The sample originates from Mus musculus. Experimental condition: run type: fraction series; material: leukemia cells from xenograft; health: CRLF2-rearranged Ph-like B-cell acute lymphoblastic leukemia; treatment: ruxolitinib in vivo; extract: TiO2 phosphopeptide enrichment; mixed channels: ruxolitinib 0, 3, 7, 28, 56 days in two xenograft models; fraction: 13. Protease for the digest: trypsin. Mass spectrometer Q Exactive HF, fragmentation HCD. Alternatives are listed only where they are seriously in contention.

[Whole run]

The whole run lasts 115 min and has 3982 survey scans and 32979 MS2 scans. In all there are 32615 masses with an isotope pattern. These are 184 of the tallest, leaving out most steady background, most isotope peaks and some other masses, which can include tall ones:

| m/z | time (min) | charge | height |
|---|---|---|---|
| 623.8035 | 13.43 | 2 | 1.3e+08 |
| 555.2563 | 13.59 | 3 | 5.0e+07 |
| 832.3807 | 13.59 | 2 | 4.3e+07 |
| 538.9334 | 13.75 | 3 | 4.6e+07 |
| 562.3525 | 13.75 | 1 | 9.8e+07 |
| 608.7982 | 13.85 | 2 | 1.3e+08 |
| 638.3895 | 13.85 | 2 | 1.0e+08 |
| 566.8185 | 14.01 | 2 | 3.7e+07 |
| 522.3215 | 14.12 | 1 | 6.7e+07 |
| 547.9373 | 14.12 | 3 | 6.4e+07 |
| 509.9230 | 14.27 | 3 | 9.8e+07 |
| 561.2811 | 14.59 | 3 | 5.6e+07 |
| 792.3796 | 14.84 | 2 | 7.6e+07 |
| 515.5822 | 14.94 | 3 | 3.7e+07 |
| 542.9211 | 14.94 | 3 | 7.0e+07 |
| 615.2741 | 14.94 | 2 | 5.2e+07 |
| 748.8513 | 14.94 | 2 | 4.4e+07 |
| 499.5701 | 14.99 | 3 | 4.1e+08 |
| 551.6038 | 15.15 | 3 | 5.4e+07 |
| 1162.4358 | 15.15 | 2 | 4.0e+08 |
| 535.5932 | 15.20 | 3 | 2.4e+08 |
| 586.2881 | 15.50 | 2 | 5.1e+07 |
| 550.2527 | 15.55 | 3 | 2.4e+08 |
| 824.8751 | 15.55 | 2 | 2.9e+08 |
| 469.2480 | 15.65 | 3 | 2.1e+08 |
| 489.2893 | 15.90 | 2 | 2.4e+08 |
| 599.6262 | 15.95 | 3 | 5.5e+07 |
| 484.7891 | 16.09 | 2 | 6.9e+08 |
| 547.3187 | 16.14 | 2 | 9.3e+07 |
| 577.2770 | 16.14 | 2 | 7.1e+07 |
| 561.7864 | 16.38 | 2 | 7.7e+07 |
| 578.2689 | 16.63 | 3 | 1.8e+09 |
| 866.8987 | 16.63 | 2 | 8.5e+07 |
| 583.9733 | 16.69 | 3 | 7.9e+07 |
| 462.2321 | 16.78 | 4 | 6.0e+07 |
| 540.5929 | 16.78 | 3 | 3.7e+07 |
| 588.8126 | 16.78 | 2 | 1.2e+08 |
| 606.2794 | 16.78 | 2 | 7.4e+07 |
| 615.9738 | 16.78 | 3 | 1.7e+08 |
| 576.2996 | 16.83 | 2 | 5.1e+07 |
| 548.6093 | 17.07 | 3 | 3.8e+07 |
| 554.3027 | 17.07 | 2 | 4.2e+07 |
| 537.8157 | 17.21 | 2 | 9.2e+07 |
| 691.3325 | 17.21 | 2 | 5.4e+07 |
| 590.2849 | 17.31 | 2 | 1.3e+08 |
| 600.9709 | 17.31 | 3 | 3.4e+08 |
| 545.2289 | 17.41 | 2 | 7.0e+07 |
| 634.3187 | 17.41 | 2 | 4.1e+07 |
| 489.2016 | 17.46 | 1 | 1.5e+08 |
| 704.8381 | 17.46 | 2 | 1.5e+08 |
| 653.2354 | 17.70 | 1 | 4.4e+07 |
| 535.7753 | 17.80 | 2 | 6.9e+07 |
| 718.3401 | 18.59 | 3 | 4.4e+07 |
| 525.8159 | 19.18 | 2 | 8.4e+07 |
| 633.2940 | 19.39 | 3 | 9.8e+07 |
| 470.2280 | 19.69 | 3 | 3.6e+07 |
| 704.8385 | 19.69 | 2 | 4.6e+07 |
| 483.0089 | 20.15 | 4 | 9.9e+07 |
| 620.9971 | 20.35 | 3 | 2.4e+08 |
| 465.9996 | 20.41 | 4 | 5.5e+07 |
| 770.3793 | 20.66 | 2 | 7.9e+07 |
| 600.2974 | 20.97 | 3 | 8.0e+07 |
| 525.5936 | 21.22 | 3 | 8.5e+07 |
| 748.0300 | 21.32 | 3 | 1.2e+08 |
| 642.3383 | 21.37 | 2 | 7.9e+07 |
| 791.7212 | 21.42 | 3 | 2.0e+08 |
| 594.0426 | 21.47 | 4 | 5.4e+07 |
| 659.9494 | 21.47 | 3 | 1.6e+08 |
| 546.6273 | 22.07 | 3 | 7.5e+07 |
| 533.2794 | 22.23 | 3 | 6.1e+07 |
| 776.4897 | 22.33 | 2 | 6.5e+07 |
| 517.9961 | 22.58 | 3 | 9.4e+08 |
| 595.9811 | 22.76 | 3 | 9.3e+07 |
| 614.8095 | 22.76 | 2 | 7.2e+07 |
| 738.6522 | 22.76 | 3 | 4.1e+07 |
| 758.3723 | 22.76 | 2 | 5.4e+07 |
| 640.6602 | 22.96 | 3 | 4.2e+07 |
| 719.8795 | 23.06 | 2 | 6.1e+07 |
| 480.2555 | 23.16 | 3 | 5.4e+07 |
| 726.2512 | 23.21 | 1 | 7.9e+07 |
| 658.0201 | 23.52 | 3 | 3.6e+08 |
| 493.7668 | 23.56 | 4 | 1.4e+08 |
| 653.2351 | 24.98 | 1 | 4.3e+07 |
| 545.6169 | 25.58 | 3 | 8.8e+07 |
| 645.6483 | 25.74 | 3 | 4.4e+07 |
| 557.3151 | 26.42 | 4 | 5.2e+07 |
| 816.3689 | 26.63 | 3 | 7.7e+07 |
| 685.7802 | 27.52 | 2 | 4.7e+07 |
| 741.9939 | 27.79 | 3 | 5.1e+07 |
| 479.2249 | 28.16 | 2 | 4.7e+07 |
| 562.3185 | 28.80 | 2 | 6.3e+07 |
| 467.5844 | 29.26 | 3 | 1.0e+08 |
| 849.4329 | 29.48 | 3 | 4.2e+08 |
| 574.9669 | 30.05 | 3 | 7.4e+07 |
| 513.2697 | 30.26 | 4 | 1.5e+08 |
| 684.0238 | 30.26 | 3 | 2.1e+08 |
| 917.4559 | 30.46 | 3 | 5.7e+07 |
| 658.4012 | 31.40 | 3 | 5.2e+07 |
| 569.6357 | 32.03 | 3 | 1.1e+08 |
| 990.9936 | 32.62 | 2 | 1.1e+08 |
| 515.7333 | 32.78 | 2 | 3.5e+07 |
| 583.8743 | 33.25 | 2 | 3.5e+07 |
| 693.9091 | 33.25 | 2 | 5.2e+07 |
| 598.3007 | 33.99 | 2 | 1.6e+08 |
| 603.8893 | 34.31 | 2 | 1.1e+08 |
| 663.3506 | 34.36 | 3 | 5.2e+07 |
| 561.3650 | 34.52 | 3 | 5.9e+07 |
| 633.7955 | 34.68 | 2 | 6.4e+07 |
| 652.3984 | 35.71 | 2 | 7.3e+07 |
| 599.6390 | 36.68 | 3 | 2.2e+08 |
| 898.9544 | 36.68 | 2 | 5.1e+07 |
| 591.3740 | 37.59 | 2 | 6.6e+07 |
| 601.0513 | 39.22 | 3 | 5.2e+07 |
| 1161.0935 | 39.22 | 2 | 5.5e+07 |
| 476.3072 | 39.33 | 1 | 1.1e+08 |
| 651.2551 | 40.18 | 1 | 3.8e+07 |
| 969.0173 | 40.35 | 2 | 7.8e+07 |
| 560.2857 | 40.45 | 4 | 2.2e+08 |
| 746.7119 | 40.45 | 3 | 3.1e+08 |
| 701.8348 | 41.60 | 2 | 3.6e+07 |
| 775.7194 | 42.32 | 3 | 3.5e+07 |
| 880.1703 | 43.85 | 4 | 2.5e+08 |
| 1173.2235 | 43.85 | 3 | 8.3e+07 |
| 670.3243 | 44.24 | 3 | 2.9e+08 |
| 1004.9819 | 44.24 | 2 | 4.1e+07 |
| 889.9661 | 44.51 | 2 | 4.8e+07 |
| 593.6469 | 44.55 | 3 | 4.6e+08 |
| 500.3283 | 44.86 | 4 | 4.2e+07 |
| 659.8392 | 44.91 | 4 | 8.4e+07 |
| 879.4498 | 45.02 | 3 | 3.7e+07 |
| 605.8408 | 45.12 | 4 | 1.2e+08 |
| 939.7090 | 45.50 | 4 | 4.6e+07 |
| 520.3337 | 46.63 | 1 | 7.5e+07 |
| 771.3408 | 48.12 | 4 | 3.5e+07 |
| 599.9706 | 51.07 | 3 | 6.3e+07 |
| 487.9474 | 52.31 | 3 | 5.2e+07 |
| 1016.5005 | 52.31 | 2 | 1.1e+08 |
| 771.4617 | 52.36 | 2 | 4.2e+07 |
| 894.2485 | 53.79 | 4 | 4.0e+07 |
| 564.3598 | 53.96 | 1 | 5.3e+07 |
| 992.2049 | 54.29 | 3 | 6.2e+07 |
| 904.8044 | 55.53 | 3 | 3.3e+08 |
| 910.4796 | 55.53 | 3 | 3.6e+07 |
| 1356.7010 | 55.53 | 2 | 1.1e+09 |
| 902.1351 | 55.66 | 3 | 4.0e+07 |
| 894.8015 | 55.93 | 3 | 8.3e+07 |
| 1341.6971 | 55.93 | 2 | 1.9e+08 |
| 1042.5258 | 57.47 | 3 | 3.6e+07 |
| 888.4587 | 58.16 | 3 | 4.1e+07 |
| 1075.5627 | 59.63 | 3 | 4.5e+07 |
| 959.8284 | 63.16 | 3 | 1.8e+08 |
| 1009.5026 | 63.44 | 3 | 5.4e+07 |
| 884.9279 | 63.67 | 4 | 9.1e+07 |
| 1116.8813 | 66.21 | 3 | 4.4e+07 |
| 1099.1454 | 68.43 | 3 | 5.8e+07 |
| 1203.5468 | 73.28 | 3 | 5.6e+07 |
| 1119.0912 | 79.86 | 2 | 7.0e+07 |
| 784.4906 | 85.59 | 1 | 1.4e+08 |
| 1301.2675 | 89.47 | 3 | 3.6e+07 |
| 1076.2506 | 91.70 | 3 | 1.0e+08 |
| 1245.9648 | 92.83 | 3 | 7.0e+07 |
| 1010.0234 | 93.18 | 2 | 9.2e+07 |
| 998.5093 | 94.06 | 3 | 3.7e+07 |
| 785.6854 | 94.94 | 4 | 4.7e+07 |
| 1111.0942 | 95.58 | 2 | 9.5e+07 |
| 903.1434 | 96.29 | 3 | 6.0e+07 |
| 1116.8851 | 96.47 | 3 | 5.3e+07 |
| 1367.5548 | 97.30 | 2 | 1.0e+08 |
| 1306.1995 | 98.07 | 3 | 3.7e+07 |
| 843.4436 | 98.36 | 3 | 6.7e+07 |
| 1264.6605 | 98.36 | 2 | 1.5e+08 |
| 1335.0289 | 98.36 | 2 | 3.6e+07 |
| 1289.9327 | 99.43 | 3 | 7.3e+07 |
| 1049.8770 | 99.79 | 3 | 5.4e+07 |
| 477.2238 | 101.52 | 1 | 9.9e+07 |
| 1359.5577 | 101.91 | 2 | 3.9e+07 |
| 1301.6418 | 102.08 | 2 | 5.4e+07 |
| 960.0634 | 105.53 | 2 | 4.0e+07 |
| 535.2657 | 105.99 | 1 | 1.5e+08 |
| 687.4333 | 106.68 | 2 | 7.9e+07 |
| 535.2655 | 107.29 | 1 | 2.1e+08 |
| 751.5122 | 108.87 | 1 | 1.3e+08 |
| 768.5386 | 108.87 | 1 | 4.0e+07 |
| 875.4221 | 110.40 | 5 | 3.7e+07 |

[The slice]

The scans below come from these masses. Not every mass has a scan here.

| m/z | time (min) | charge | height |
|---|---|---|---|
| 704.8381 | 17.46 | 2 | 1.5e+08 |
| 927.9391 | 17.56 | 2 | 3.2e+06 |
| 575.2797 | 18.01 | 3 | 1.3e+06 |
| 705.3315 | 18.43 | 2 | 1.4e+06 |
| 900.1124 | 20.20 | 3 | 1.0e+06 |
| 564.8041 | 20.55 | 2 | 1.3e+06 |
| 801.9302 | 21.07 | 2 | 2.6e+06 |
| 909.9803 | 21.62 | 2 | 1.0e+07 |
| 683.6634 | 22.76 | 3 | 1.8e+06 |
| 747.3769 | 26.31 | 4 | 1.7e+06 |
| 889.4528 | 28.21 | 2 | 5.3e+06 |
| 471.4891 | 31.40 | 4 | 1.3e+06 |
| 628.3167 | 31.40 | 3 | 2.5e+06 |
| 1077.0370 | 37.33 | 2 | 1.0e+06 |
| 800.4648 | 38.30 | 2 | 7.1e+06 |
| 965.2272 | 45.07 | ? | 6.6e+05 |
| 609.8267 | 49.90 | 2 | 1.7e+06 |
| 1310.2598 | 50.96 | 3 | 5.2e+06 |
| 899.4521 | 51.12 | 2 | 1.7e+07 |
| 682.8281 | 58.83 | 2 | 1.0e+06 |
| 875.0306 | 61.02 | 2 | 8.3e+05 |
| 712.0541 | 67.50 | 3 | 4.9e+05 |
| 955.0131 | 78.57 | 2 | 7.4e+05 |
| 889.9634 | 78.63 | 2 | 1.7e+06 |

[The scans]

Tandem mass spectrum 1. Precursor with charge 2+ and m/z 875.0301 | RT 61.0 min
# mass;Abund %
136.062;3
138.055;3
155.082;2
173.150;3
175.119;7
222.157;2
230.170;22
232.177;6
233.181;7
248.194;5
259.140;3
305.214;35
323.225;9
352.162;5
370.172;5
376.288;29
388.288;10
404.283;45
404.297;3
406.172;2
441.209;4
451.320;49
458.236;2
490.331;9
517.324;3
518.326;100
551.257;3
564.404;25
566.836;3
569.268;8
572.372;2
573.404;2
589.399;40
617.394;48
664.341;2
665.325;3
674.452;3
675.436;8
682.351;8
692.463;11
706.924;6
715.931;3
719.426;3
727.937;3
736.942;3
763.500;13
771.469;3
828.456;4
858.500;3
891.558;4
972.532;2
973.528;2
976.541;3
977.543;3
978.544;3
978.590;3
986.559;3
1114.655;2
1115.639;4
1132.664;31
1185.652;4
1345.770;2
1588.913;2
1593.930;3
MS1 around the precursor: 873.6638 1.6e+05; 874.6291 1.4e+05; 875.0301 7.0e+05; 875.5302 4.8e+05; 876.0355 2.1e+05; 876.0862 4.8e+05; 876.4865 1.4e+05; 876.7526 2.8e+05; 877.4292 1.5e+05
Fragment matches: 451.32 -> y1 +K[TMTpro], 564.40 -> y2 +L, 692.46 -> y3 +Q, 763.50 -> y4 +A, 891.56 -> y5 +Q, 978.59 -> y6 +S, 1132.66 -> y8 +PG, 566.84 -> y8^2+, 1345.77 -> y10 +NV, 404.28 -> b1 +[TMTpro]-V, 518.33 -> b2 +N, 617.39 -> b3 +V, 771.47 -> b5 +PG, 858.50 -> b6 +S, 986.56 -> b7 +Q, 1185.65 -> b9 +AQ, 674.45 -> y3-18, 675.44 -> y3-17, 1114.66 -> y8-18, 1115.64 -> y8-17, 376.29 -> a1, 490.33 -> a2, 589.40 -> a3, 155.08 -> int PG, 370.17 -> int PGSQ, 441.21 -> int PGSQA, 569.27 -> int PGSQAQ, 305.21 -> cleaved tag
Hits: {"[TMTpro]-VNVPGSQAQLK[TMTpro]": "99%"}

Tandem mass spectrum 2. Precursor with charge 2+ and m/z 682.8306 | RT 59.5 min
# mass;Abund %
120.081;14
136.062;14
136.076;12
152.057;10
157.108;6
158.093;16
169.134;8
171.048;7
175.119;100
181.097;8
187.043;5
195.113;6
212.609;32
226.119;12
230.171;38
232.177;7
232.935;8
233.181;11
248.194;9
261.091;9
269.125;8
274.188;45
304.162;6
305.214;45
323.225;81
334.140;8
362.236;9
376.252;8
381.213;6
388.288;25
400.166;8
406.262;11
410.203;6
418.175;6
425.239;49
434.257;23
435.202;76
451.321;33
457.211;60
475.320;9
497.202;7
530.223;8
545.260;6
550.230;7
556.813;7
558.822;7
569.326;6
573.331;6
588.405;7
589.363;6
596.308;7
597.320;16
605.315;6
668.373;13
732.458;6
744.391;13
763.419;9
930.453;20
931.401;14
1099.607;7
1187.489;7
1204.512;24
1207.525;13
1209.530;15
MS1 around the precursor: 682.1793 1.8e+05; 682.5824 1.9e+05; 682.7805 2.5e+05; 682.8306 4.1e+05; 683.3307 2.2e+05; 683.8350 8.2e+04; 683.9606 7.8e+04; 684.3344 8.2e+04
Fragment matches: 175.12 -> y1 +R, 304.16 -> y2 +E, 435.20 -> y3 +M, 550.23 -> y4 +D, 931.40 -> y7 +YFA, 434.26 -> b1 +[TMTpro]-E, 597.32 -> b2 +Y, 744.39 -> b3 +F, 930.45 -> b5 +AD, 157.11 -> y1-18, 158.09 -> y1-17, 418.18 -> y3-17, 406.26 -> a1, 569.33 -> a2, 334.14 -> int FAD, 497.20 -> int YFAD, 120.08 -> immonium F, 136.08 -> immonium Y, 305.21 -> cleaved tag
Hits: {"[TMTpro]-EYFADMER": "99%"}

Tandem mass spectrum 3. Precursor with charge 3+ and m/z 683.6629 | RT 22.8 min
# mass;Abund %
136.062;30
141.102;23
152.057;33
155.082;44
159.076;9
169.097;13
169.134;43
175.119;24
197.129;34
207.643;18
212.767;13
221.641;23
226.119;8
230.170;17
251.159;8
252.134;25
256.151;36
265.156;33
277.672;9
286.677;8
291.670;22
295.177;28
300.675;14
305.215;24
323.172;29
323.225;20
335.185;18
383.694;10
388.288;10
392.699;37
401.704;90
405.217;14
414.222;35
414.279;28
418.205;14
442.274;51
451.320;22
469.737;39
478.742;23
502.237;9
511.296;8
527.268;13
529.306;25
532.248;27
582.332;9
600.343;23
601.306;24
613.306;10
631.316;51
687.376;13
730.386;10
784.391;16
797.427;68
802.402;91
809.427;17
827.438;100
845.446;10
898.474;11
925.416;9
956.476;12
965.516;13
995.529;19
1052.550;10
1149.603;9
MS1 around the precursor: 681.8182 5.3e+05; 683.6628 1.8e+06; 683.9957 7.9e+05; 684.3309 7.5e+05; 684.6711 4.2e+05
Fragment matches: 175.12 -> y1 +R, 925.42 -> y8, 442.27 -> b1 +[TMTpro]-H, 221.64 -> b1^2+, 529.31 -> b2 +S, 265.16 -> b2^2+, 600.34 -> b3 +A, 300.68 -> b3^2+, 687.38 -> b4 +S, 802.40 -> b5 +D, 401.70 -> b5^2+, 956.48 -> b7 +PG, 478.74 -> b7^2+, 527.27 -> b8^2+ +P, 418.21 -> y4-98, 532.25 -> y5-98, 631.32 -> y6-98, 730.39 -> y7-98, 827.44 -> y8-98, 414.22 -> y8-98^2+, 898.47 -> y9-98, 995.53 -> y10-98, 1052.55 -> y11-98, 1149.60 -> y12-98, 511.30 -> b2-18, 256.15 -> b2-18^2+, 582.33 -> b3-18, 291.67 -> b3-18^2+, 335.19 -> b4-18^2+, 784.39 -> b5-18, 392.70 -> b5-18^2+, 469.74 -> b7-18^2+, 414.28 -> a1, 141.10 -> int PA-28, 155.08 -> int PG, 159.08 -> int SA, 169.10 -> int PA, 169.13 -> int PV-28, 197.13 -> int PV, 226.12 -> int GPA, 252.13 -> int PGP, 323.17 -> int PGPA, 305.22 -> cleaved tag
Hits: {"[TMTpro]-HSASDPGPAPVVNSSS[Phospho]R": "40%", "[TMTpro]-HSASDPGPAPVVNS[Phospho]SSR": "35%", "[TMTpro]-HSASDPGPAPVVNSS[Phospho]SR": "25%"}
Same sequence; the site is what is uncertain.

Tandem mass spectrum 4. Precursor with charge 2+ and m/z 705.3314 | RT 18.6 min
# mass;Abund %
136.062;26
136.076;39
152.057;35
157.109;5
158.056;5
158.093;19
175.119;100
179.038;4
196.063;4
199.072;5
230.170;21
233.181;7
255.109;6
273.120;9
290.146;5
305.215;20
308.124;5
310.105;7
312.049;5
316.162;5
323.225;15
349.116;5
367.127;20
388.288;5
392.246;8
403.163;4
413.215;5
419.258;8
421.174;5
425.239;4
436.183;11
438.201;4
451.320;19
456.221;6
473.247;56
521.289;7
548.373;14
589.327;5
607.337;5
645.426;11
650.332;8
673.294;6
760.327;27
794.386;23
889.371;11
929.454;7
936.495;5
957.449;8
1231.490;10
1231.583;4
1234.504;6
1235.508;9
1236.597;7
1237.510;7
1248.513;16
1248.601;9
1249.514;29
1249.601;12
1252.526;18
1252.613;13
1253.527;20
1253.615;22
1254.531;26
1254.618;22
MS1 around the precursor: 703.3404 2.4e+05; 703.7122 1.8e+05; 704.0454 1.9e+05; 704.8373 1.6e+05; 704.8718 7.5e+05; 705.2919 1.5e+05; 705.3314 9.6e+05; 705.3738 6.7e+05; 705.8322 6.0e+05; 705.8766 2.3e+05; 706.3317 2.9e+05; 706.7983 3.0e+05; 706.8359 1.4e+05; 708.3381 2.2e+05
Fragment matches: 175.12 -> y1 +R, 290.15 -> y2 +D, 673.29 -> y5 +GYY, 760.33 -> y6 +S, 889.37 -> y7 +E, 392.25 -> b1 +[TMTpro]-S, 521.29 -> b2 +Q[Deamidated], 650.33 -> b3 +E, 794.39 -> b5 +SG, 957.45 -> b6 +Y, 157.11 -> y1-18, 158.09 -> y1-17, 273.12 -> y2-17, 436.18 -> y3-17, 929.45 -> a6, 308.12 -> int SGY, 136.08 -> immonium Y, 305.22 -> cleaved tag
Hits: {"[TMTpro]-SQ[Deamidated]ESGYYDR": "99%"}

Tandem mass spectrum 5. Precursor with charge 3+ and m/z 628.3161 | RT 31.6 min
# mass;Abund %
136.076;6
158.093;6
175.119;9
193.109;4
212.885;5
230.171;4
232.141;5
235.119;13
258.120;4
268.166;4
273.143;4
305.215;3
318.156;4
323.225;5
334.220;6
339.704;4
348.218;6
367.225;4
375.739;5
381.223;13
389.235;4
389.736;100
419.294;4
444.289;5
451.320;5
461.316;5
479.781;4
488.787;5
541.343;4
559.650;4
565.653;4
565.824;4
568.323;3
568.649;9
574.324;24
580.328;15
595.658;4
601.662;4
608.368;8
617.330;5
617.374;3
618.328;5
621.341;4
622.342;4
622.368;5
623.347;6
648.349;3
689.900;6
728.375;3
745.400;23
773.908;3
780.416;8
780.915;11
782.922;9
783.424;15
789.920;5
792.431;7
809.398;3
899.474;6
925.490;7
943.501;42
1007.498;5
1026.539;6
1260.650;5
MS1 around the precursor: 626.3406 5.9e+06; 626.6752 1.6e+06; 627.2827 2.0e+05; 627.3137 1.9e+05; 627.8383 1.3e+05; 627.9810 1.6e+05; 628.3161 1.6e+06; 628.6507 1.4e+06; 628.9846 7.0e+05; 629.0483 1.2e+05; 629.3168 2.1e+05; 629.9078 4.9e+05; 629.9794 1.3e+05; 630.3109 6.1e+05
Fragment matches: 175.12 -> y1 +R, 232.14 -> y2 +G, 809.40 -> y7, 1007.50 -> y9 +PT, 461.32 -> b1 +[TMTpro]-R, 348.22 -> b3^2+ +PH, 158.09 -> y1-17, 648.35 -> y6-64, 745.40 -> y7-64, 943.50 -> y9-64, 541.34 -> b2-17, 339.70 -> b3-17^2+, 389.74 -> b4-98^2+, 488.79 -> b6-98^2+, 565.82 -> b8-98^2+, 622.37 -> b9-98^2+, 595.66 -> p-98^3+, 268.17 -> int PGI, 136.08 -> immonium Y, 305.22 -> cleaved tag
Hits: {"[TMTpro]-RPHT[Phospho]PTPGIYM[Oxidation]GR": "99%"}

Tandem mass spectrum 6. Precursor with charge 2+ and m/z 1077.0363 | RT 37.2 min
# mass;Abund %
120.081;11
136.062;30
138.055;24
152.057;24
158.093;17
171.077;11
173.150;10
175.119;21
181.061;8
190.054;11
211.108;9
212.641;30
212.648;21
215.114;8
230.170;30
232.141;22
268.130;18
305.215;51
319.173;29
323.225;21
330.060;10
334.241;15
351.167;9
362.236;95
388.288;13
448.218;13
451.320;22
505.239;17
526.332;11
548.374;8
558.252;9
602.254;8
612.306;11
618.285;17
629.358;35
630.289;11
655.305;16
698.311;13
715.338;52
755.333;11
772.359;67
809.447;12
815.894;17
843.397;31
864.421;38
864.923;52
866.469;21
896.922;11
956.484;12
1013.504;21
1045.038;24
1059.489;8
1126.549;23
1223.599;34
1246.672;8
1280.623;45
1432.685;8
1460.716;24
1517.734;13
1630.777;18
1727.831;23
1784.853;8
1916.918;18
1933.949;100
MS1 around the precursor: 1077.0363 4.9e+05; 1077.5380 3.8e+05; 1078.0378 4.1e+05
Fragment matches: 175.12 -> y1 +R, 232.14 -> y2 +G, 319.17 -> y3 +S, 448.22 -> y4 +E, 505.24 -> y5 +G, 618.29 -> y6 +P[Oxidation], 715.34 -> y7 +P, 772.36 -> y8 +G, 843.40 -> y9 +A, 956.48 -> y10 +L, 1013.50 -> y11 +G, 1126.55 -> y12 +P[Oxidation], 1223.60 -> y13 +P, 612.31 -> y13^2+, 1280.62 -> y14 +G, 362.24 -> b1 +[TMTpro]-G, 629.36 -> b4 +PP[Oxidation]G, 158.09 -> y1-17, 215.11 -> y2-17, 698.31 -> y7-17, 755.33 -> y8-17, 1460.72 -> y16-64, 1517.73 -> y17-64, 1630.78 -> y18-64, 1727.83 -> y19-64, 809.45 -> b6-64, 866.47 -> b7-64, 1246.67 -> b11-64, 334.24 -> a1, 1045.04 -> p-64^2+, 171.08 -> int P[Oxidation]G, 211.11 -> int PP[Oxidation], 268.13 -> int PP[Oxidation]G, 305.22 -> cleaved tag
Hits: {"[TMTpro]-GPP[Oxidation]GPM[Oxidation]GPP[Oxidation]GLAGPP[Oxidation]GESGR": "60%", "[TMTpro]-GPP[Oxidation]GP[Oxidation]MGPP[Oxidation]GLAGPP[Oxidation]GESGR": "5%"}
Same sequence; the site is what is uncertain.

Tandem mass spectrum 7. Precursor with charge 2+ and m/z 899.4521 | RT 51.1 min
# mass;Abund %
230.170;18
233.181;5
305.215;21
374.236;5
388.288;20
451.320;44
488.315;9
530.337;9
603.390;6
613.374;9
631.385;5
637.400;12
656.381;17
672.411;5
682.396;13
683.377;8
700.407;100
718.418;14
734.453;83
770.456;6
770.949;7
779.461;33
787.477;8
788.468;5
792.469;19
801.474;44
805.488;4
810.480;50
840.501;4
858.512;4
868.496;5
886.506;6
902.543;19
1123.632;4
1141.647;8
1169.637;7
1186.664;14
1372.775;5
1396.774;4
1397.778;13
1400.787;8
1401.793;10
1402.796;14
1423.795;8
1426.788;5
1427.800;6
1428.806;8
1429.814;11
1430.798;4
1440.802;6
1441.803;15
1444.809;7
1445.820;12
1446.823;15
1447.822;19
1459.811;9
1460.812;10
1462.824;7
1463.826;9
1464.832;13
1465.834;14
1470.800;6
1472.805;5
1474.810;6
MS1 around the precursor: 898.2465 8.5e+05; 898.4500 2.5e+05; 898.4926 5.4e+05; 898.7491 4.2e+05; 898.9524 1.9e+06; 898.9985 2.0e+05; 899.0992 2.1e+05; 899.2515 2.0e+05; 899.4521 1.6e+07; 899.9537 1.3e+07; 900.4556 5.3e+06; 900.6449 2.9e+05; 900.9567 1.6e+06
Fragment matches: 451.32 -> y1 +K[TMTpro], 637.40 -> y2 +W, 734.45 -> y3 +P, 805.49 -> y4 +A, 902.54 -> y5 +P, 787.48 -> y4-18, 788.47 -> y4-17, 530.34 -> b2-98, 631.39 -> b3-98, 305.22 -> cleaved tag
Hits: {"[TMTpro]-S[Phospho]RTS[Phospho]PAPWK[TMTpro]": "80%", "[TMTpro]-SRT[Phospho]S[Phospho]PAPWK[TMTpro]": "15%"}
Same sequence; the site is what is uncertain.

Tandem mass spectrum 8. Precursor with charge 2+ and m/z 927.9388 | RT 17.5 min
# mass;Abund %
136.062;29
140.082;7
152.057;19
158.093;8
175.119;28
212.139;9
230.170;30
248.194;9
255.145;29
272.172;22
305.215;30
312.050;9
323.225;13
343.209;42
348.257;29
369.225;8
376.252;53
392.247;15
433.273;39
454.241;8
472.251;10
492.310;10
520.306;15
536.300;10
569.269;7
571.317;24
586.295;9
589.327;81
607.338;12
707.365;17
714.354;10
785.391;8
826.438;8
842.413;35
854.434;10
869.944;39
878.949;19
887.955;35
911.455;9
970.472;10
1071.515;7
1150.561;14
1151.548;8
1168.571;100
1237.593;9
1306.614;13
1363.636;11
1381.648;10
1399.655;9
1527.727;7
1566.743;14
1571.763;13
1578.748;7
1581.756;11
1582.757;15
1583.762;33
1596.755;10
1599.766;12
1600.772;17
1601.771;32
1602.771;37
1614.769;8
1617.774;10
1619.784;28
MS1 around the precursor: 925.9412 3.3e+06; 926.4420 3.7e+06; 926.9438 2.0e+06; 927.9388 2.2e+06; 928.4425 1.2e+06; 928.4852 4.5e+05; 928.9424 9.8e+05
Fragment matches: 175.12 -> y1 +R, 272.17 -> y2 +P, 343.21 -> y3 +A, 472.25 -> y4 +E, 586.30 -> y5 +N, 714.35 -> y6 +Q, 785.39 -> y7 +A, 842.41 -> y8 +G, 970.47 -> y9 +Q, 1071.52 -> y10 +T, 1168.57 -> y11 +P, 376.25 -> b1 +[TMTpro]-A, 433.27 -> b2 +G, 520.31 -> b3 +S, 158.09 -> y1-17, 255.15 -> y2-17, 454.24 -> y4-18, 569.27 -> y5-17, 1150.56 -> y11-18, 1151.55 -> y11-17, 1237.59 -> y12-98, 1381.65 -> y14-98, 589.33 -> b4-98, 348.26 -> a1, 492.31 -> a3, 878.95 -> p-98^2+, 305.22 -> cleaved tag
Hits: {"[TMTpro]-AGSS[Phospho]PTQGAQNEAPR": "99%"}

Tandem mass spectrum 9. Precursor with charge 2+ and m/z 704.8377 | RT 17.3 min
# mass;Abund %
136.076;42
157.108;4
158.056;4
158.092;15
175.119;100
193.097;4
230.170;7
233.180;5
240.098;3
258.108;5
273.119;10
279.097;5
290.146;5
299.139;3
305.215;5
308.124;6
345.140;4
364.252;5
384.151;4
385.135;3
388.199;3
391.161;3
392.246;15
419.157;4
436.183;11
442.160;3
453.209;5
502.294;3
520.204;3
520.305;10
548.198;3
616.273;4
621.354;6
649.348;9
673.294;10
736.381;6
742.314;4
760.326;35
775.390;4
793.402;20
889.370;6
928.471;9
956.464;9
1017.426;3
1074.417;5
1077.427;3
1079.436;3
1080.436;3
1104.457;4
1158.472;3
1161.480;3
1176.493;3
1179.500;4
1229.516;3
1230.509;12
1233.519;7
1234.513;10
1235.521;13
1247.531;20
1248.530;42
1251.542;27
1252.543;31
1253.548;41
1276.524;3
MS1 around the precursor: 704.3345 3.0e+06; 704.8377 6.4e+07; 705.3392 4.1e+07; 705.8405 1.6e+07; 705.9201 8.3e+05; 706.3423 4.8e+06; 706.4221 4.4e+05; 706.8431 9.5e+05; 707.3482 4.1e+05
Against scan 4, this peptide measures about 0.99 Da lighter. Shared peaks include that scan's b1, y1, y2, y5, y6 and y7. Shifted by that mass: that scan's b2 to 520.31, b3 to 649.35, b5 to 793.40, b6 to 956.46.
Fragment matches: 175.12 -> y1 +R, 290.15 -> y2 +D, 453.21 -> y3 +Y, 616.27 -> y4 +Y, 673.29 -> y5 +G, 760.33 -> y6 +S, 889.37 -> y7 +E, 1017.43 -> y8 +Q, 392.25 -> b1 +[TMTpro]-S, 520.31 -> b2 +Q, 649.35 -> b3 +E, 736.38 -> b4 +S, 793.40 -> b5 +G, 956.46 -> b6 +Y, 157.11 -> y1-18, 158.09 -> y1-17, 273.12 -> y2-17, 436.18 -> y3-17, 742.31 -> y6-18, 502.29 -> b2-18, 775.39 -> b5-18, 364.25 -> a1, 621.35 -> a3, 928.47 -> a6, 240.10 -> int QE-18, 258.11 -> int QE, 279.10 -> int YD, 308.12 -> int SGY, 345.14 -> int QES, 442.16 -> int YYD, 136.08 -> immonium Y, 305.22 -> cleaved tag
Hits: {"[TMTpro]-SQESGYYDR": "99%"}

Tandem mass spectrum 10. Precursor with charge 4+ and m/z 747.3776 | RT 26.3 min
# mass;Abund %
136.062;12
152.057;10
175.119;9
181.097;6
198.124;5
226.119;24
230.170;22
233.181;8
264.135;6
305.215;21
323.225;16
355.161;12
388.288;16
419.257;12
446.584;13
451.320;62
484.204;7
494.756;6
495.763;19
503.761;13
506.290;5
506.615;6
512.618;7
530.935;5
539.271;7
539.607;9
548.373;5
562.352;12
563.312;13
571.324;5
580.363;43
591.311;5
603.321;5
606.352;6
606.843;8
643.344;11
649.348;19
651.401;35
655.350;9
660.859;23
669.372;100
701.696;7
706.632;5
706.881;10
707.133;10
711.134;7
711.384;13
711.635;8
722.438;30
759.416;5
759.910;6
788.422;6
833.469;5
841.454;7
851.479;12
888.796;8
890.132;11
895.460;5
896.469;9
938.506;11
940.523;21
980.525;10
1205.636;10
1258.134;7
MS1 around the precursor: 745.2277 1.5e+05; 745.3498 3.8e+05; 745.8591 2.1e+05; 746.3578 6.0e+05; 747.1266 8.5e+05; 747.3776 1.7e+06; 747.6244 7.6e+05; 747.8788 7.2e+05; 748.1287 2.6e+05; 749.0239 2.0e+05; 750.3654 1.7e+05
Fragment matches: 451.32 -> y1 +K[TMTpro], 580.36 -> y2 +E, 651.40 -> y3 +A, 722.44 -> y4 +A, 851.48 -> y5 +E, 980.53 -> y6 +E, 1205.64 -> y8 +PQ, 603.32 -> y8^2+, 419.26 -> b1 +[TMTpro]-N, 506.29 -> b2 +S, 563.31 -> b3 +G, 788.42 -> b5 +PQ, 562.35 -> y2-18, 833.47 -> y5-18, 895.46 -> y13-98^2+, 643.34 -> b4-17, 669.37 -> b10-98^2+, 198.12 -> int PQ-28, 226.12 -> int PQ, 355.16 -> int PQE, 484.20 -> int PQEE, 305.22 -> cleaved tag
Hits: {"[TMTpro]-NSGPQGPRRT[Phospho]PTM[Oxidation]PQEEAAEK[TMTpro] at M+1": "85%", "[TMTpro]-NSGPQGPRRT[Phospho]P[Oxidation]TMPQEEAAEK[TMTpro] at M+1": "15%"}
Same sequence; the site is what is uncertain.

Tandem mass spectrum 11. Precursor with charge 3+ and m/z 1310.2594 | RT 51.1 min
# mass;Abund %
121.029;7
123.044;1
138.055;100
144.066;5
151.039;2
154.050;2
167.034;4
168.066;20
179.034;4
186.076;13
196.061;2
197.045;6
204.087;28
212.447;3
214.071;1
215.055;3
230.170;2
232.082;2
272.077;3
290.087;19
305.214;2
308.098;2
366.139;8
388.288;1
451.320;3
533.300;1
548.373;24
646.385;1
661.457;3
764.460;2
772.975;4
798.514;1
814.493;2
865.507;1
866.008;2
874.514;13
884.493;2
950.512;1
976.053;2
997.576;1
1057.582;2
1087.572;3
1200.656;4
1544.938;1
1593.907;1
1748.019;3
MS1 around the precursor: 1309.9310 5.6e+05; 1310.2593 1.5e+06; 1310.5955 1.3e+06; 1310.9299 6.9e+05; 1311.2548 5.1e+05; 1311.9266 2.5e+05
Fragment matches: 451.32 -> y1 +K[TMTpro], 548.37 -> y2 +P, 661.46 -> y3 +L, 798.51 -> y4 +H, 533.30 -> b2 +[TMTpro]-NN, 646.39 -> b3 +L, 884.49 -> b5 +TH, 997.58 -> b6 +L, 138.06 -> oxonium HexNAc fragment, 144.07 -> oxonium HexNAc fragment, 168.07 -> oxonium HexNAc-2H2O, 186.08 -> oxonium HexNAc-H2O, 204.09 -> oxonium HexNAc, 366.14 -> oxonium HexHexNAc, 772.98 -> Y0^2+, 874.51 -> Y1^2+, 976.05 -> Y2^2+, 1544.94 -> Y0, 1748.02 -> Y1, 305.21 -> cleaved tag
Hits: {"[TMTpro]-NNLTHLPK[TMTpro] with an N-glycan of about 2384 Da, composition not settled": "90%"}

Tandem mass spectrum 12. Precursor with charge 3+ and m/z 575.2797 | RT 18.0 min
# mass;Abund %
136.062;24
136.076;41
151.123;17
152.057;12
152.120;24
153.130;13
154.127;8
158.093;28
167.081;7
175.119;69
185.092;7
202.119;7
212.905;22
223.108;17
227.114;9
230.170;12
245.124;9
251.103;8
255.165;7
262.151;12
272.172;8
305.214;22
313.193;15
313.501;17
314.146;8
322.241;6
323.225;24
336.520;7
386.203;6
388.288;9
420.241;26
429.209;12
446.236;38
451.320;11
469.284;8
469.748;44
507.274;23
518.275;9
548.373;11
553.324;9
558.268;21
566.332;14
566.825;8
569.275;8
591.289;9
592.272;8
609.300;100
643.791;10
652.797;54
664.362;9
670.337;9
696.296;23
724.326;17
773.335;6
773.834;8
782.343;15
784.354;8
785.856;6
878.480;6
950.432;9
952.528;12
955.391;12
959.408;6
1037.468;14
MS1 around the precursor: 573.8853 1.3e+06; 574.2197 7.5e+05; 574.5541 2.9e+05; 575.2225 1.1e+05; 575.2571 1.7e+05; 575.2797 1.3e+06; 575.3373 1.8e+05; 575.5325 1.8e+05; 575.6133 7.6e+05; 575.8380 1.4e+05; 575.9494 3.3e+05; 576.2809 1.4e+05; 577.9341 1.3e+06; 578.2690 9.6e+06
Fragment matches: 175.12 -> y1 +R, 262.15 -> y2 +S, 446.24 -> y4 +PS, 609.30 -> y5 +Y, 724.33 -> y6 +D, 652.80 -> y11^2+, 420.24 -> b1 +[TMTpro]-D, 507.27 -> b2 +S, 670.34 -> b3 +Y, 558.27 -> b7^2+, 158.09 -> y1-17, 245.12 -> y2-17, 429.21 -> y4-17, 591.29 -> y5-18, 592.27 -> y5-17, 950.43 -> y8-17, 1037.47 -> y9-17, 643.79 -> y11-18^2+, 569.28 -> p-18^3+, 167.08 -> int PS-18, 185.09 -> int PS, 223.11 -> int SY-28, 251.10 -> int SY, 136.08 -> immonium Y, 305.21 -> cleaved tag
Hits: {"[TMTpro]-DSYSSRDYPSSR": "99%"}

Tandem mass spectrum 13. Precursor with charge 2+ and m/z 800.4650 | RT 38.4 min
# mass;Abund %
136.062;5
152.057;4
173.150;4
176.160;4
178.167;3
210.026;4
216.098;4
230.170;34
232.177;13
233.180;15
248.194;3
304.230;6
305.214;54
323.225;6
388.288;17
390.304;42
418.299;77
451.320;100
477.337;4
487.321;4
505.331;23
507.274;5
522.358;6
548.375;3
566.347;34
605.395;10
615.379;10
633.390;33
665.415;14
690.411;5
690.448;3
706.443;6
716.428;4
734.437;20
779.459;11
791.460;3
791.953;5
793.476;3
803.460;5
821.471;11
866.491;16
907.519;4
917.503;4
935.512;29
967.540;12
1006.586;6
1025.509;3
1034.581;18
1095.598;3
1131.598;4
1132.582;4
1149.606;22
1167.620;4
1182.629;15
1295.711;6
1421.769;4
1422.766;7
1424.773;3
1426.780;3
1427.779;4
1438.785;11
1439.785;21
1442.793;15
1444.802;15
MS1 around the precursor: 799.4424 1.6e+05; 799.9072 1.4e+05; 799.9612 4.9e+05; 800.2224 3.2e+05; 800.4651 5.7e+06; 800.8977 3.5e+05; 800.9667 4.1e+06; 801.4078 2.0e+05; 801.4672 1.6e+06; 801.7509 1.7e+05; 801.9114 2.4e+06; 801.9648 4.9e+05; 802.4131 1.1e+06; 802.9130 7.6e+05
Fragment matches: 451.32 -> y1 +K[TMTpro], 566.35 -> y2 +D, 665.42 -> y3 +V, 779.46 -> y4 +N, 866.49 -> y5 +S, 967.54 -> y6 +T, 1095.60 -> y7 +Q, 1182.63 -> y8 +S, 418.30 -> b1 +[TMTpro]-L, 505.33 -> b2 +S, 633.39 -> b3 +Q, 734.44 -> b4 +T, 821.47 -> b5 +S, 935.51 -> b6 +N, 1034.58 -> b7 +V, 1149.61 -> b8 +D, 487.32 -> b2-18, 615.38 -> b3-18, 716.43 -> b4-18, 803.46 -> b5-18, 917.50 -> b6-18, 1131.60 -> b8-18, 1132.58 -> b8-17, 390.30 -> a1, 477.34 -> a2, 605.40 -> a3, 706.44 -> a4, 793.48 -> a5, 907.52 -> a6, 1006.59 -> a7, 791.46 -> p-18^2+, 791.95 -> p-17^2+, 216.10 -> int SQ, 305.21 -> cleaved tag
Hits: {"[TMTpro]-LSQTSNVDK[TMTpro]": "99%"}

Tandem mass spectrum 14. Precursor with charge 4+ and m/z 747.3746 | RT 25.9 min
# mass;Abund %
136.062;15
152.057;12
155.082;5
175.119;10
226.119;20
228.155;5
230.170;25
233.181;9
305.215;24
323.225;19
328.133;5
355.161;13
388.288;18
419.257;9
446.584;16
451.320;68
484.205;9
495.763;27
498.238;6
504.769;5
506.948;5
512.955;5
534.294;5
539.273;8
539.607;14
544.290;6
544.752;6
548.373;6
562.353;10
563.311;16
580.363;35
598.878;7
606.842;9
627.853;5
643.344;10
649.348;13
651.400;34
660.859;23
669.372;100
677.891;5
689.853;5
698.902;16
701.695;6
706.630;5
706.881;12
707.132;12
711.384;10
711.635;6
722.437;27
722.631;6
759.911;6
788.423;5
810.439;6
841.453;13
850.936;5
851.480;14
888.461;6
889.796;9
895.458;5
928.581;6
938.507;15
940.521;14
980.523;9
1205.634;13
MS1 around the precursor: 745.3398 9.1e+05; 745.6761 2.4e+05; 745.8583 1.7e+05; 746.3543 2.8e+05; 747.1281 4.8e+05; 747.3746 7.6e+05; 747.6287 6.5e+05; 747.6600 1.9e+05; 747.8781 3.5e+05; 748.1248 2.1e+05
Fragment matches: 451.32 -> y1 +K[TMTpro], 580.36 -> y2 +E, 651.40 -> y3 +A, 722.44 -> y4 +A, 851.48 -> y5 +E, 980.52 -> y6 +E, 1205.63 -> y8 +PQ, 419.26 -> b1 +[TMTpro]-N, 563.31 -> b3 +SG, 788.42 -> b5 +PQ, 627.85 -> b9^2+, 562.35 -> y2-18, 895.46 -> y13-98^2+, 643.34 -> b4-17, 669.37 -> b10-98^2+, 722.63 -> p-98^4+, 155.08 -> int GP, 226.12 -> int PQ, 355.16 -> int PQE, 484.21 -> int PQEE, 305.22 -> cleaved tag
Hits: {"[TMTpro]-NSGPQGPRRT[Phospho]PTM[Oxidation]PQEEAAEK[TMTpro] at M+1": "80%", "[TMTpro]-NSGPQGPRRT[Phospho]P[Oxidation]TMPQEEAAEK[TMTpro] at M+1": "15%"}
Same sequence; the site is what is uncertain.

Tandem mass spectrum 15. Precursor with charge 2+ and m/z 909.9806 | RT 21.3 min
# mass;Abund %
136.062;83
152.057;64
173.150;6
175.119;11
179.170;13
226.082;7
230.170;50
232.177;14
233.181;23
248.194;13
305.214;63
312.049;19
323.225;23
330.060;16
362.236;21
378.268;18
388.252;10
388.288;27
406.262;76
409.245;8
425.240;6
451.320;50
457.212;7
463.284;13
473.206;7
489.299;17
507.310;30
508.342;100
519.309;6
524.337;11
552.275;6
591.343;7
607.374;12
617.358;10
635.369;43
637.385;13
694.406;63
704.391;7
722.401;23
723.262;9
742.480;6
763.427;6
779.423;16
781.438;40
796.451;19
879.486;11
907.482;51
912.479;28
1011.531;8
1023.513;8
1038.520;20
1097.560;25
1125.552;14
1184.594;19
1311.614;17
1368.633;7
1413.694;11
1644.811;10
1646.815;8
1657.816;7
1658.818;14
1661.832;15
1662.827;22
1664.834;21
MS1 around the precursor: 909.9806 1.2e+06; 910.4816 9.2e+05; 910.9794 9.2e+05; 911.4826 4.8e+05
Fragment matches: 451.32 -> y1 +K[TMTpro], 508.34 -> y2 +G, 637.39 -> y3 +E, 694.41 -> y4 +G, 781.44 -> y5 +S, 912.48 -> y6 +M, 1097.56 -> y8 +GQ, 1184.59 -> y9 +S, 1413.69 -> y11 +TQ, 406.26 -> b1 +[TMTpro]-T, 507.31 -> b2 +T, 635.37 -> b3 +Q, 722.40 -> b4 +S, 779.42 -> b5 +G, 907.48 -> b6 +Q, 1038.52 -> b7 +M, 1125.55 -> b8 +S, 1311.61 -> b10 +GE, 1368.63 -> b11 +G, 763.43 -> y5-18, 1023.51 -> y7-17, 489.30 -> b2-18, 617.36 -> b3-18, 704.39 -> b4-18, 378.27 -> a1, 607.37 -> a3, 879.49 -> a6, 305.21 -> cleaved tag
Hits: {"[TMTpro]-TTQSGQMSGEGK[TMTpro]": "99%"}

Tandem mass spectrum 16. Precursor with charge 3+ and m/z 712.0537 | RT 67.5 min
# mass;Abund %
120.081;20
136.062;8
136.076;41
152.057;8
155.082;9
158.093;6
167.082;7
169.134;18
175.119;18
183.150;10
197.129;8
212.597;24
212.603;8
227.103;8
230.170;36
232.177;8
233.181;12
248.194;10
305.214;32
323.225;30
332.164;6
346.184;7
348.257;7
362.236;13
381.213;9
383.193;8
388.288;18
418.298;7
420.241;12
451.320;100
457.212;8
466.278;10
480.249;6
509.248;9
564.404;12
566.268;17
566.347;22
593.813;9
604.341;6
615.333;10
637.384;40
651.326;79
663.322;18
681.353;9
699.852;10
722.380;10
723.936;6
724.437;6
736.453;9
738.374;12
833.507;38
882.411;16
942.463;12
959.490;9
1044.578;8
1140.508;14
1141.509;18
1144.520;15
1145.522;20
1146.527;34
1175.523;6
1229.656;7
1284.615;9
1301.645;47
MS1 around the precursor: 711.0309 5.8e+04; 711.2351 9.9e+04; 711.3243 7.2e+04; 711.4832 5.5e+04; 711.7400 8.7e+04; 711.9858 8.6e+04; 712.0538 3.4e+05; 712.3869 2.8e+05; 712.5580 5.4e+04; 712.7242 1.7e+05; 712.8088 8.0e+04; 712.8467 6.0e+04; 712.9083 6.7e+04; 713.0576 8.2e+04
Fragment matches: 451.32 -> y1 +K[TMTpro], 566.35 -> y2 +D, 637.38 -> y3 +A, 736.45 -> y4 +V, 833.51 -> y5 +P, 420.24 -> b1 +[TMTpro]-D, 959.49 -> b5, 480.25 -> b5^2+, 593.81 -> b7^2+ +IN, 1301.65 -> b8 +D, 651.33 -> b8^2+, 699.85 -> b9^2+ +P, 722.38 -> b3-17, 942.46 -> b5-17, 1284.62 -> b8-17, 169.13 -> int PV-28, 197.13 -> int PV, 383.19 -> int DPVA, 136.08 -> immonium Y, 305.21 -> cleaved tag
Hits: {"[TMTpro]-DRYYGINDPVADK[TMTpro]": "99%"}

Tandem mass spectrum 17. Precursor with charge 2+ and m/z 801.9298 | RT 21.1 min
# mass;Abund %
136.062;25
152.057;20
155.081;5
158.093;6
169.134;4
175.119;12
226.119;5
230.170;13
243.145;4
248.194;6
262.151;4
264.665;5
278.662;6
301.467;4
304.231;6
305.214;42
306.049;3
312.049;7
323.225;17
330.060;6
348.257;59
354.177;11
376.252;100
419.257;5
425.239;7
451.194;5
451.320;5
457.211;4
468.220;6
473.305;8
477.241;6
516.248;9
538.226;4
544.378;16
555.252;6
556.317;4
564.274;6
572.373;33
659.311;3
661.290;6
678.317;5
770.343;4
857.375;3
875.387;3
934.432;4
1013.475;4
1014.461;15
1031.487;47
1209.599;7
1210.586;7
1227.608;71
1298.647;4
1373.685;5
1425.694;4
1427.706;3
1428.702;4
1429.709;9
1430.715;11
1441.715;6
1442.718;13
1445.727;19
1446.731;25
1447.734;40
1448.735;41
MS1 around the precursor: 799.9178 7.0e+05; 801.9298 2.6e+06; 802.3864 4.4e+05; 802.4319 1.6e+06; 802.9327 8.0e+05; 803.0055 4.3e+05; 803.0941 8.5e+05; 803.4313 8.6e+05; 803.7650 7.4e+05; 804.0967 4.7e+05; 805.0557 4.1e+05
Fragment matches: 175.12 -> y1 +R, 262.15 -> y2 +S, 477.24 -> y4 +SQ, 564.27 -> y5 +S, 678.32 -> y6 +N, 934.43 -> y9 +GAQ, 1031.49 -> y10 +P, 516.25 -> y10^2+, 1227.61 -> y12 +PV, 376.25 -> b1 +[TMTpro]-A, 473.31 -> b2 +P, 572.37 -> b3 +V, 158.09 -> y1-17, 661.29 -> y6-17, 1013.48 -> y10-18, 1014.46 -> y10-17, 1209.60 -> y12-18, 1210.59 -> y12-17, 348.26 -> a1, 544.38 -> a3, 155.08 -> int PG, 226.12 -> int PGA, 354.18 -> int PGAQ, 468.22 -> int PGAQN, 555.25 -> int PGAQNS, 305.21 -> cleaved tag
Hits: {"[TMTpro]-APVPGAQNSSQSR": "99%"}

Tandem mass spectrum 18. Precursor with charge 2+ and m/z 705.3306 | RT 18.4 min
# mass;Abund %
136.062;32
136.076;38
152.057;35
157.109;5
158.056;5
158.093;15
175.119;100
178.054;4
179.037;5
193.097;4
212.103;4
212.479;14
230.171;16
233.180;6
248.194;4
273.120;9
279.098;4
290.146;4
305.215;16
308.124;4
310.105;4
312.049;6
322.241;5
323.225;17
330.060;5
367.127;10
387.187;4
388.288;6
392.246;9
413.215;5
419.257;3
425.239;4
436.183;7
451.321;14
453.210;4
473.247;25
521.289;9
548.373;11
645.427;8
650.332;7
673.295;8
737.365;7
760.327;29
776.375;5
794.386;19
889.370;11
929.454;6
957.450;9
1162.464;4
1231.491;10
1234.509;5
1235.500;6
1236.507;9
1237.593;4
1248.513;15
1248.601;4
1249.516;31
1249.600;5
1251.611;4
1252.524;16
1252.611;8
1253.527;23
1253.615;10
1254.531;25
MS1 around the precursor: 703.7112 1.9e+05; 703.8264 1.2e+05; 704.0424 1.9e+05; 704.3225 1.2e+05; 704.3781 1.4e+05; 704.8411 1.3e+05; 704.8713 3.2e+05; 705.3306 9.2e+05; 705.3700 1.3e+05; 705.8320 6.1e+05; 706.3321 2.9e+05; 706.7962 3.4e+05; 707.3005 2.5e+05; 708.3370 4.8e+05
Same precursor as scan 4 and at about the same time. The peaks in common include scan 4's b3, b5, b6, y1, y2, y5, y6 and y7.
Fragment matches: 175.12 -> y1 +R, 290.15 -> y2 +D, 453.21 -> y3 +Y, 673.30 -> y5 +GY, 760.33 -> y6 +S, 889.37 -> y7 +E, 392.25 -> b1 +[TMTpro]-S, 521.29 -> b2 +Q[Deamidated], 650.33 -> b3 +E, 737.37 -> b4 +S, 794.39 -> b5 +G, 957.45 -> b6 +Y, 157.11 -> y1-18, 158.09 -> y1-17, 273.12 -> y2-17, 436.18 -> y3-17, 776.38 -> b5-18, 929.45 -> a6, 308.12 -> int SGY, 136.08 -> immonium Y, 305.22 -> cleaved tag
Hits: {"[TMTpro]-SQ[Deamidated]ESGYYDR": "99%"}

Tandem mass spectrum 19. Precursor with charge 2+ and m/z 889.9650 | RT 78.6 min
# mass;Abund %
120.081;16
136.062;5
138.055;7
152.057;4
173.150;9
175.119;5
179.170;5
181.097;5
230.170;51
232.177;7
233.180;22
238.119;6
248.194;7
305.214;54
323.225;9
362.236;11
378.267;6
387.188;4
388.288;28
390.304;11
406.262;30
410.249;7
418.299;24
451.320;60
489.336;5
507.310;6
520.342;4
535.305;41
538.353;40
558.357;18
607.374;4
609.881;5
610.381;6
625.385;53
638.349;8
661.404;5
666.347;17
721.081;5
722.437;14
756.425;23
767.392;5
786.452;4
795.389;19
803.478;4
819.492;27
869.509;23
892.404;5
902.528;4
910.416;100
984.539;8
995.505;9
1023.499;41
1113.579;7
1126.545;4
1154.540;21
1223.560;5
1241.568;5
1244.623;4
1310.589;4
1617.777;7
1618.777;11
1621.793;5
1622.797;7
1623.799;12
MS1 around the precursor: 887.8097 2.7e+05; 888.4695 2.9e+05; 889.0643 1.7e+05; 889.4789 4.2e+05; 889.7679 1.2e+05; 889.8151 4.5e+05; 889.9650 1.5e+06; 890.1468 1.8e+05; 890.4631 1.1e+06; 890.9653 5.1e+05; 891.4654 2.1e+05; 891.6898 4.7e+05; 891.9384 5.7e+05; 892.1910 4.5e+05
Fragment matches: 451.32 -> y1 +K[TMTpro], 538.35 -> y2 +S, 625.39 -> y3 +S, 756.43 -> y4 +M, 869.51 -> y5 +L, 984.54 -> y6 +D, 1113.58 -> y7 +E, 1244.62 -> y8 +M, 406.26 -> b1 +[TMTpro]-T, 535.31 -> b2 +E, 666.35 -> b3 +M, 795.39 -> b4 +E, 910.42 -> b5 +D, 1023.50 -> b6 +L, 1154.54 -> b7 +M, 1241.57 -> b8 +S, 520.34 -> y2-18, 607.37 -> y3-18, 892.40 -> b5-18, 1223.56 -> b8-18, 1310.59 -> b9-18, 378.27 -> a1, 507.31 -> a2, 638.35 -> a3, 767.39 -> a4, 995.51 -> a6, 1126.55 -> a7, 305.21 -> cleaved tag
Hits: {"[TMTpro]-TEMEDLMSSK[TMTpro]": "99%"}

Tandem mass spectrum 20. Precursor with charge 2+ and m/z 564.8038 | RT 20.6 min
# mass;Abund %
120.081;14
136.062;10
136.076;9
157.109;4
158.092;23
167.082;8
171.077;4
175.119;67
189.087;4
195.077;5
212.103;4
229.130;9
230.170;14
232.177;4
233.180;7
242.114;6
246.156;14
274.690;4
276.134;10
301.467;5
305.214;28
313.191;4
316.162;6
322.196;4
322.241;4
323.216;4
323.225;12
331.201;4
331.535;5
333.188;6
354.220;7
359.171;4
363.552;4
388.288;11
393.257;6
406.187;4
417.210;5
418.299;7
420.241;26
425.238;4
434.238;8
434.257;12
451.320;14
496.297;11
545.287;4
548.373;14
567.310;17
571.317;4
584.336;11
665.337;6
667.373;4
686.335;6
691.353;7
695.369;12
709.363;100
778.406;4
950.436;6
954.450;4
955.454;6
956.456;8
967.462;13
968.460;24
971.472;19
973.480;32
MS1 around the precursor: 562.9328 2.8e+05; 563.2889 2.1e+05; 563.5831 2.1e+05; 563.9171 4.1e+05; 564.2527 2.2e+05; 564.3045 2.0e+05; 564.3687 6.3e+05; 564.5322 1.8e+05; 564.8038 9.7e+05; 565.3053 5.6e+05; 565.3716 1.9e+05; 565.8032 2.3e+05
Fragment matches: 175.12 -> y1 +R, 246.16 -> y2 +A, 333.19 -> y3 +S, 434.24 -> y4 +T, 709.36 -> y6 +FQ, 420.24 -> b1 +[TMTpro]-D, 567.31 -> b2 +F, 695.37 -> b3 +Q, 157.11 -> y1-18, 158.09 -> y1-17, 229.13 -> y2-17, 316.16 -> y3-17, 417.21 -> y4-17, 691.35 -> y6-18, 778.41 -> b4-18, 667.37 -> a3, 171.08 -> int TS-18, 189.09 -> int TS, 276.13 -> int FQ, 120.08 -> immonium F, 305.21 -> cleaved tag
Hits: {"[TMTpro]-DFQTSAR": "99%"}

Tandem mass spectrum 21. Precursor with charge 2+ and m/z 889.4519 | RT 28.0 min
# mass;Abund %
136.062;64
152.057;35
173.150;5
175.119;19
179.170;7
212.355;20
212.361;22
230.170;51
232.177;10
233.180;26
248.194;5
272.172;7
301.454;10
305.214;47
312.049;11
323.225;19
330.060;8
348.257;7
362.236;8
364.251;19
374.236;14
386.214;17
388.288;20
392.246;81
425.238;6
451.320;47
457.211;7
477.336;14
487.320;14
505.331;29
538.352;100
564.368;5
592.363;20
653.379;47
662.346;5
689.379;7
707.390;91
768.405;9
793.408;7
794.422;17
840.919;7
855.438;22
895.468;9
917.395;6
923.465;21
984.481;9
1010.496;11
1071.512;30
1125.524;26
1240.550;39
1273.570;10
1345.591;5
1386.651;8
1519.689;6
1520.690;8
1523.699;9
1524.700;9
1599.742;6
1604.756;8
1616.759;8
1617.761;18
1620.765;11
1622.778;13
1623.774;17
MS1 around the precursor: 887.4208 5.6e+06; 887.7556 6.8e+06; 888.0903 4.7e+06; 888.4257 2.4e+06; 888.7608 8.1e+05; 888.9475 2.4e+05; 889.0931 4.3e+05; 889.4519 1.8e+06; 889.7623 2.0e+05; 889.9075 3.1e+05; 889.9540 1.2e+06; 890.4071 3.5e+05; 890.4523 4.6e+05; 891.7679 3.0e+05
Fragment matches: 451.32 -> y1 +K[TMTpro], 538.35 -> y2 +S, 653.38 -> y3 +D, 768.41 -> y4 +D, 855.44 -> y5 +S, 984.48 -> y6 +E, 1071.51 -> y7 +S, 1273.57 -> y9 +SD, 1386.65 -> y10 +L, 392.25 -> b1 +[TMTpro]-S, 505.33 -> b2 +L, 592.36 -> b3 +S, 707.39 -> b4 +D, 794.42 -> b5 +S, 923.47 -> b6 +E, 1010.50 -> b7 +S, 1125.52 -> b8 +D, 1240.55 -> b9 +D, 487.32 -> b2-18, 689.38 -> b4-18, 364.25 -> a1, 477.34 -> a2, 564.37 -> a3, 895.47 -> a6, 305.21 -> cleaved tag
Hits: {"[TMTpro]-SLSDSESDDSK[TMTpro]": "99%"}

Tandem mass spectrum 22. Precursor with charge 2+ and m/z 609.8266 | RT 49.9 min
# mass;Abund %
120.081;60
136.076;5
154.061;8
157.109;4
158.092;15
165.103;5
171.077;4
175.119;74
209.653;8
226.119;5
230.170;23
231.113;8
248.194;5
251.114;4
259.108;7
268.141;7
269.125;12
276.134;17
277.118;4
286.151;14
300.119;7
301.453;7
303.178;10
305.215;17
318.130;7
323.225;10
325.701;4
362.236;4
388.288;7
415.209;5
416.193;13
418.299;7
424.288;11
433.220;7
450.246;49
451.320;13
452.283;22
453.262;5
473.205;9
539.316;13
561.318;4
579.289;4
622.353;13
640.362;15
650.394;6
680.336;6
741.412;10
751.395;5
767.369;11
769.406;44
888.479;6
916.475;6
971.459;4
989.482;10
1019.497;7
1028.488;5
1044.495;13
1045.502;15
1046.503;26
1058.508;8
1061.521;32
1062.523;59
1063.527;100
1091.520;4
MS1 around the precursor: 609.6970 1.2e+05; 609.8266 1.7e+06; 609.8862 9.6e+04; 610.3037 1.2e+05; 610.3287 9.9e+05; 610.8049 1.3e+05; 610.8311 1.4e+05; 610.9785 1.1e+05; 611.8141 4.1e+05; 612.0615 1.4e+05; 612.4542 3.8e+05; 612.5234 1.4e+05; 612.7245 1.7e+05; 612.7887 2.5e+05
Fragment matches: 175.12 -> y1 +R, 303.18 -> y2 +Q, 450.25 -> y3 +F, 579.29 -> y4 +E, 680.34 -> y5 +T, 767.37 -> y6 +S, 452.28 -> b1 +[TMTpro]-F, 539.32 -> b2 +S, 640.36 -> b3 +T, 769.41 -> b4 +E, 916.48 -> b5 +F, 157.11 -> y1-18, 158.09 -> y1-17, 286.15 -> y2-17, 433.22 -> y3-17, 622.35 -> b3-18, 751.40 -> b4-18, 424.29 -> a1, 741.41 -> a4, 888.48 -> a5, 259.11 -> int EF-18, 276.13 -> int FQ, 277.12 -> int EF, 300.12 -> int STE-18, 318.13 -> int STE, 120.08 -> immonium F, 305.22 -> cleaved tag
Hits: {"[TMTpro]-FSTEFQR": "99%"}

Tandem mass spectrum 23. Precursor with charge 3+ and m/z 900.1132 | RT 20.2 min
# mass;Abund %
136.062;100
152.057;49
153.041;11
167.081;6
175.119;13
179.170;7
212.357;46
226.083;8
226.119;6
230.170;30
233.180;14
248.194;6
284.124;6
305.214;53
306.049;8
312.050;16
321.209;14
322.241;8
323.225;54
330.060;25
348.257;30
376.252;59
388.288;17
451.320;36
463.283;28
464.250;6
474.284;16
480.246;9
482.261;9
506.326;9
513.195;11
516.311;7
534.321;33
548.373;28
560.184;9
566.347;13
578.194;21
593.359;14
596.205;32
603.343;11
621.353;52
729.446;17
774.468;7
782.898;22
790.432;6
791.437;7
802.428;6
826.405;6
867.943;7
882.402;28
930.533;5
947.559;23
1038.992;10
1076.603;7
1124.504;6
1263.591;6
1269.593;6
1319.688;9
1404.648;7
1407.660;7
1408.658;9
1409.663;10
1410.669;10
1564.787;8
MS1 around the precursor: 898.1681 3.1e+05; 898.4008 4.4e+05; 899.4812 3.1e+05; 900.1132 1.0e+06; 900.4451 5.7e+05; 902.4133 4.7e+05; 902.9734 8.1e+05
Fragment matches: 451.32 -> y1 +K[TMTpro], 566.35 -> y2 +D, 947.56 -> y5 +PQR, 474.28 -> y5^2+, 1076.60 -> y6 +E, 1319.69 -> y9 +GGE, 1564.79 -> y12 +SGT, 782.90 -> y12^2+, 1038.99 -> y17^2+, 376.25 -> b1 +[TMTpro]-A, 463.28 -> b2 +S, 534.32 -> b3 +A, 621.35 -> b4 +S, 930.53 -> y5-17, 516.31 -> b3-18, 603.34 -> b4-18, 348.26 -> a1, 506.33 -> a3, 593.36 -> a4, 284.12 -> int PGE, 513.20 -> int PGEND, 305.21 -> cleaved tag
Hits: {"[TMTpro]-ASASPGENDSGTGGEEPQRDK[TMTpro] at M+1": "98%"}

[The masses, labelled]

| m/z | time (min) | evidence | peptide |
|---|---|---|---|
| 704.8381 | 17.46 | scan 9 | [TMTpro]-SQESGYYDR |
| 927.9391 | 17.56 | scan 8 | [TMTpro]-AGSS[Phospho]PTQGAQNEAPR |
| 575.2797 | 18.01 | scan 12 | [TMTpro]-DSYSSRDYPSSR |
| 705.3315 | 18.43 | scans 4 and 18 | [TMTpro]-SQ[Deamidated]ESGYYDR |
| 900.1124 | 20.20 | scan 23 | [TMTpro]-ASASPGENDSGTGGEEPQRDK[TMTpro] at M+1 |
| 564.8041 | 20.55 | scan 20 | [TMTpro]-DFQTSAR |
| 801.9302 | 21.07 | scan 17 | [TMTpro]-APVPGAQNSSQSR |
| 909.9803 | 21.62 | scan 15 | [TMTpro]-TTQSGQMSGEGK[TMTpro] |
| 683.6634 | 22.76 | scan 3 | [TMTpro]-HSASDPGPAPVVNSSS[Phospho]R (site uncertain) |
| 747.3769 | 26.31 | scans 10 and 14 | [TMTpro]-NSGPQGPRRT[Phospho]PTM[Oxidation]PQEEAAEK[TMTpro] at M+1 (site uncertain) |
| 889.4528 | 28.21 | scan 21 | [TMTpro]-SLSDSESDDSK[TMTpro] |
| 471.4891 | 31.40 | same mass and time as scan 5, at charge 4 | [TMTpro]-RPHT[Phospho]PTPGIYM[Oxidation]GR |
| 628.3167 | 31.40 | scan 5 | [TMTpro]-RPHT[Phospho]PTPGIYM[Oxidation]GR |
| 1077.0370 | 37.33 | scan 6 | [TMTpro]-GPP[Oxidation]GPM[Oxidation]GPP[Oxidation]GLAGPP[Oxidation]GESGR (uncertain) |
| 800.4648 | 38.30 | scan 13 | [TMTpro]-LSQTSNVDK[TMTpro] |
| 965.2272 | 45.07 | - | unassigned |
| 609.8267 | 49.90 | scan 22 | [TMTpro]-FSTEFQR |
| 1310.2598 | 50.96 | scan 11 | [TMTpro]-NNLTHLPK[TMTpro] carrying about 2384 Da of N-glycan of unsettled composition |
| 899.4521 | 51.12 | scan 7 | [TMTpro]-S[Phospho]RTS[Phospho]PAPWK[TMTpro] (site uncertain) |
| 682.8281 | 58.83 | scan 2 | [TMTpro]-EYFADMER |
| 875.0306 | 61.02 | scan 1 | [TMTpro]-VNVPGSQAQLK[TMTpro] |
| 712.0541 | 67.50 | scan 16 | [TMTpro]-DRYYGINDPVADK[TMTpro] |
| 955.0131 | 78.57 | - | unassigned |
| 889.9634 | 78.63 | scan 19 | [TMTpro]-TEMEDLMSSK[TMTpro] |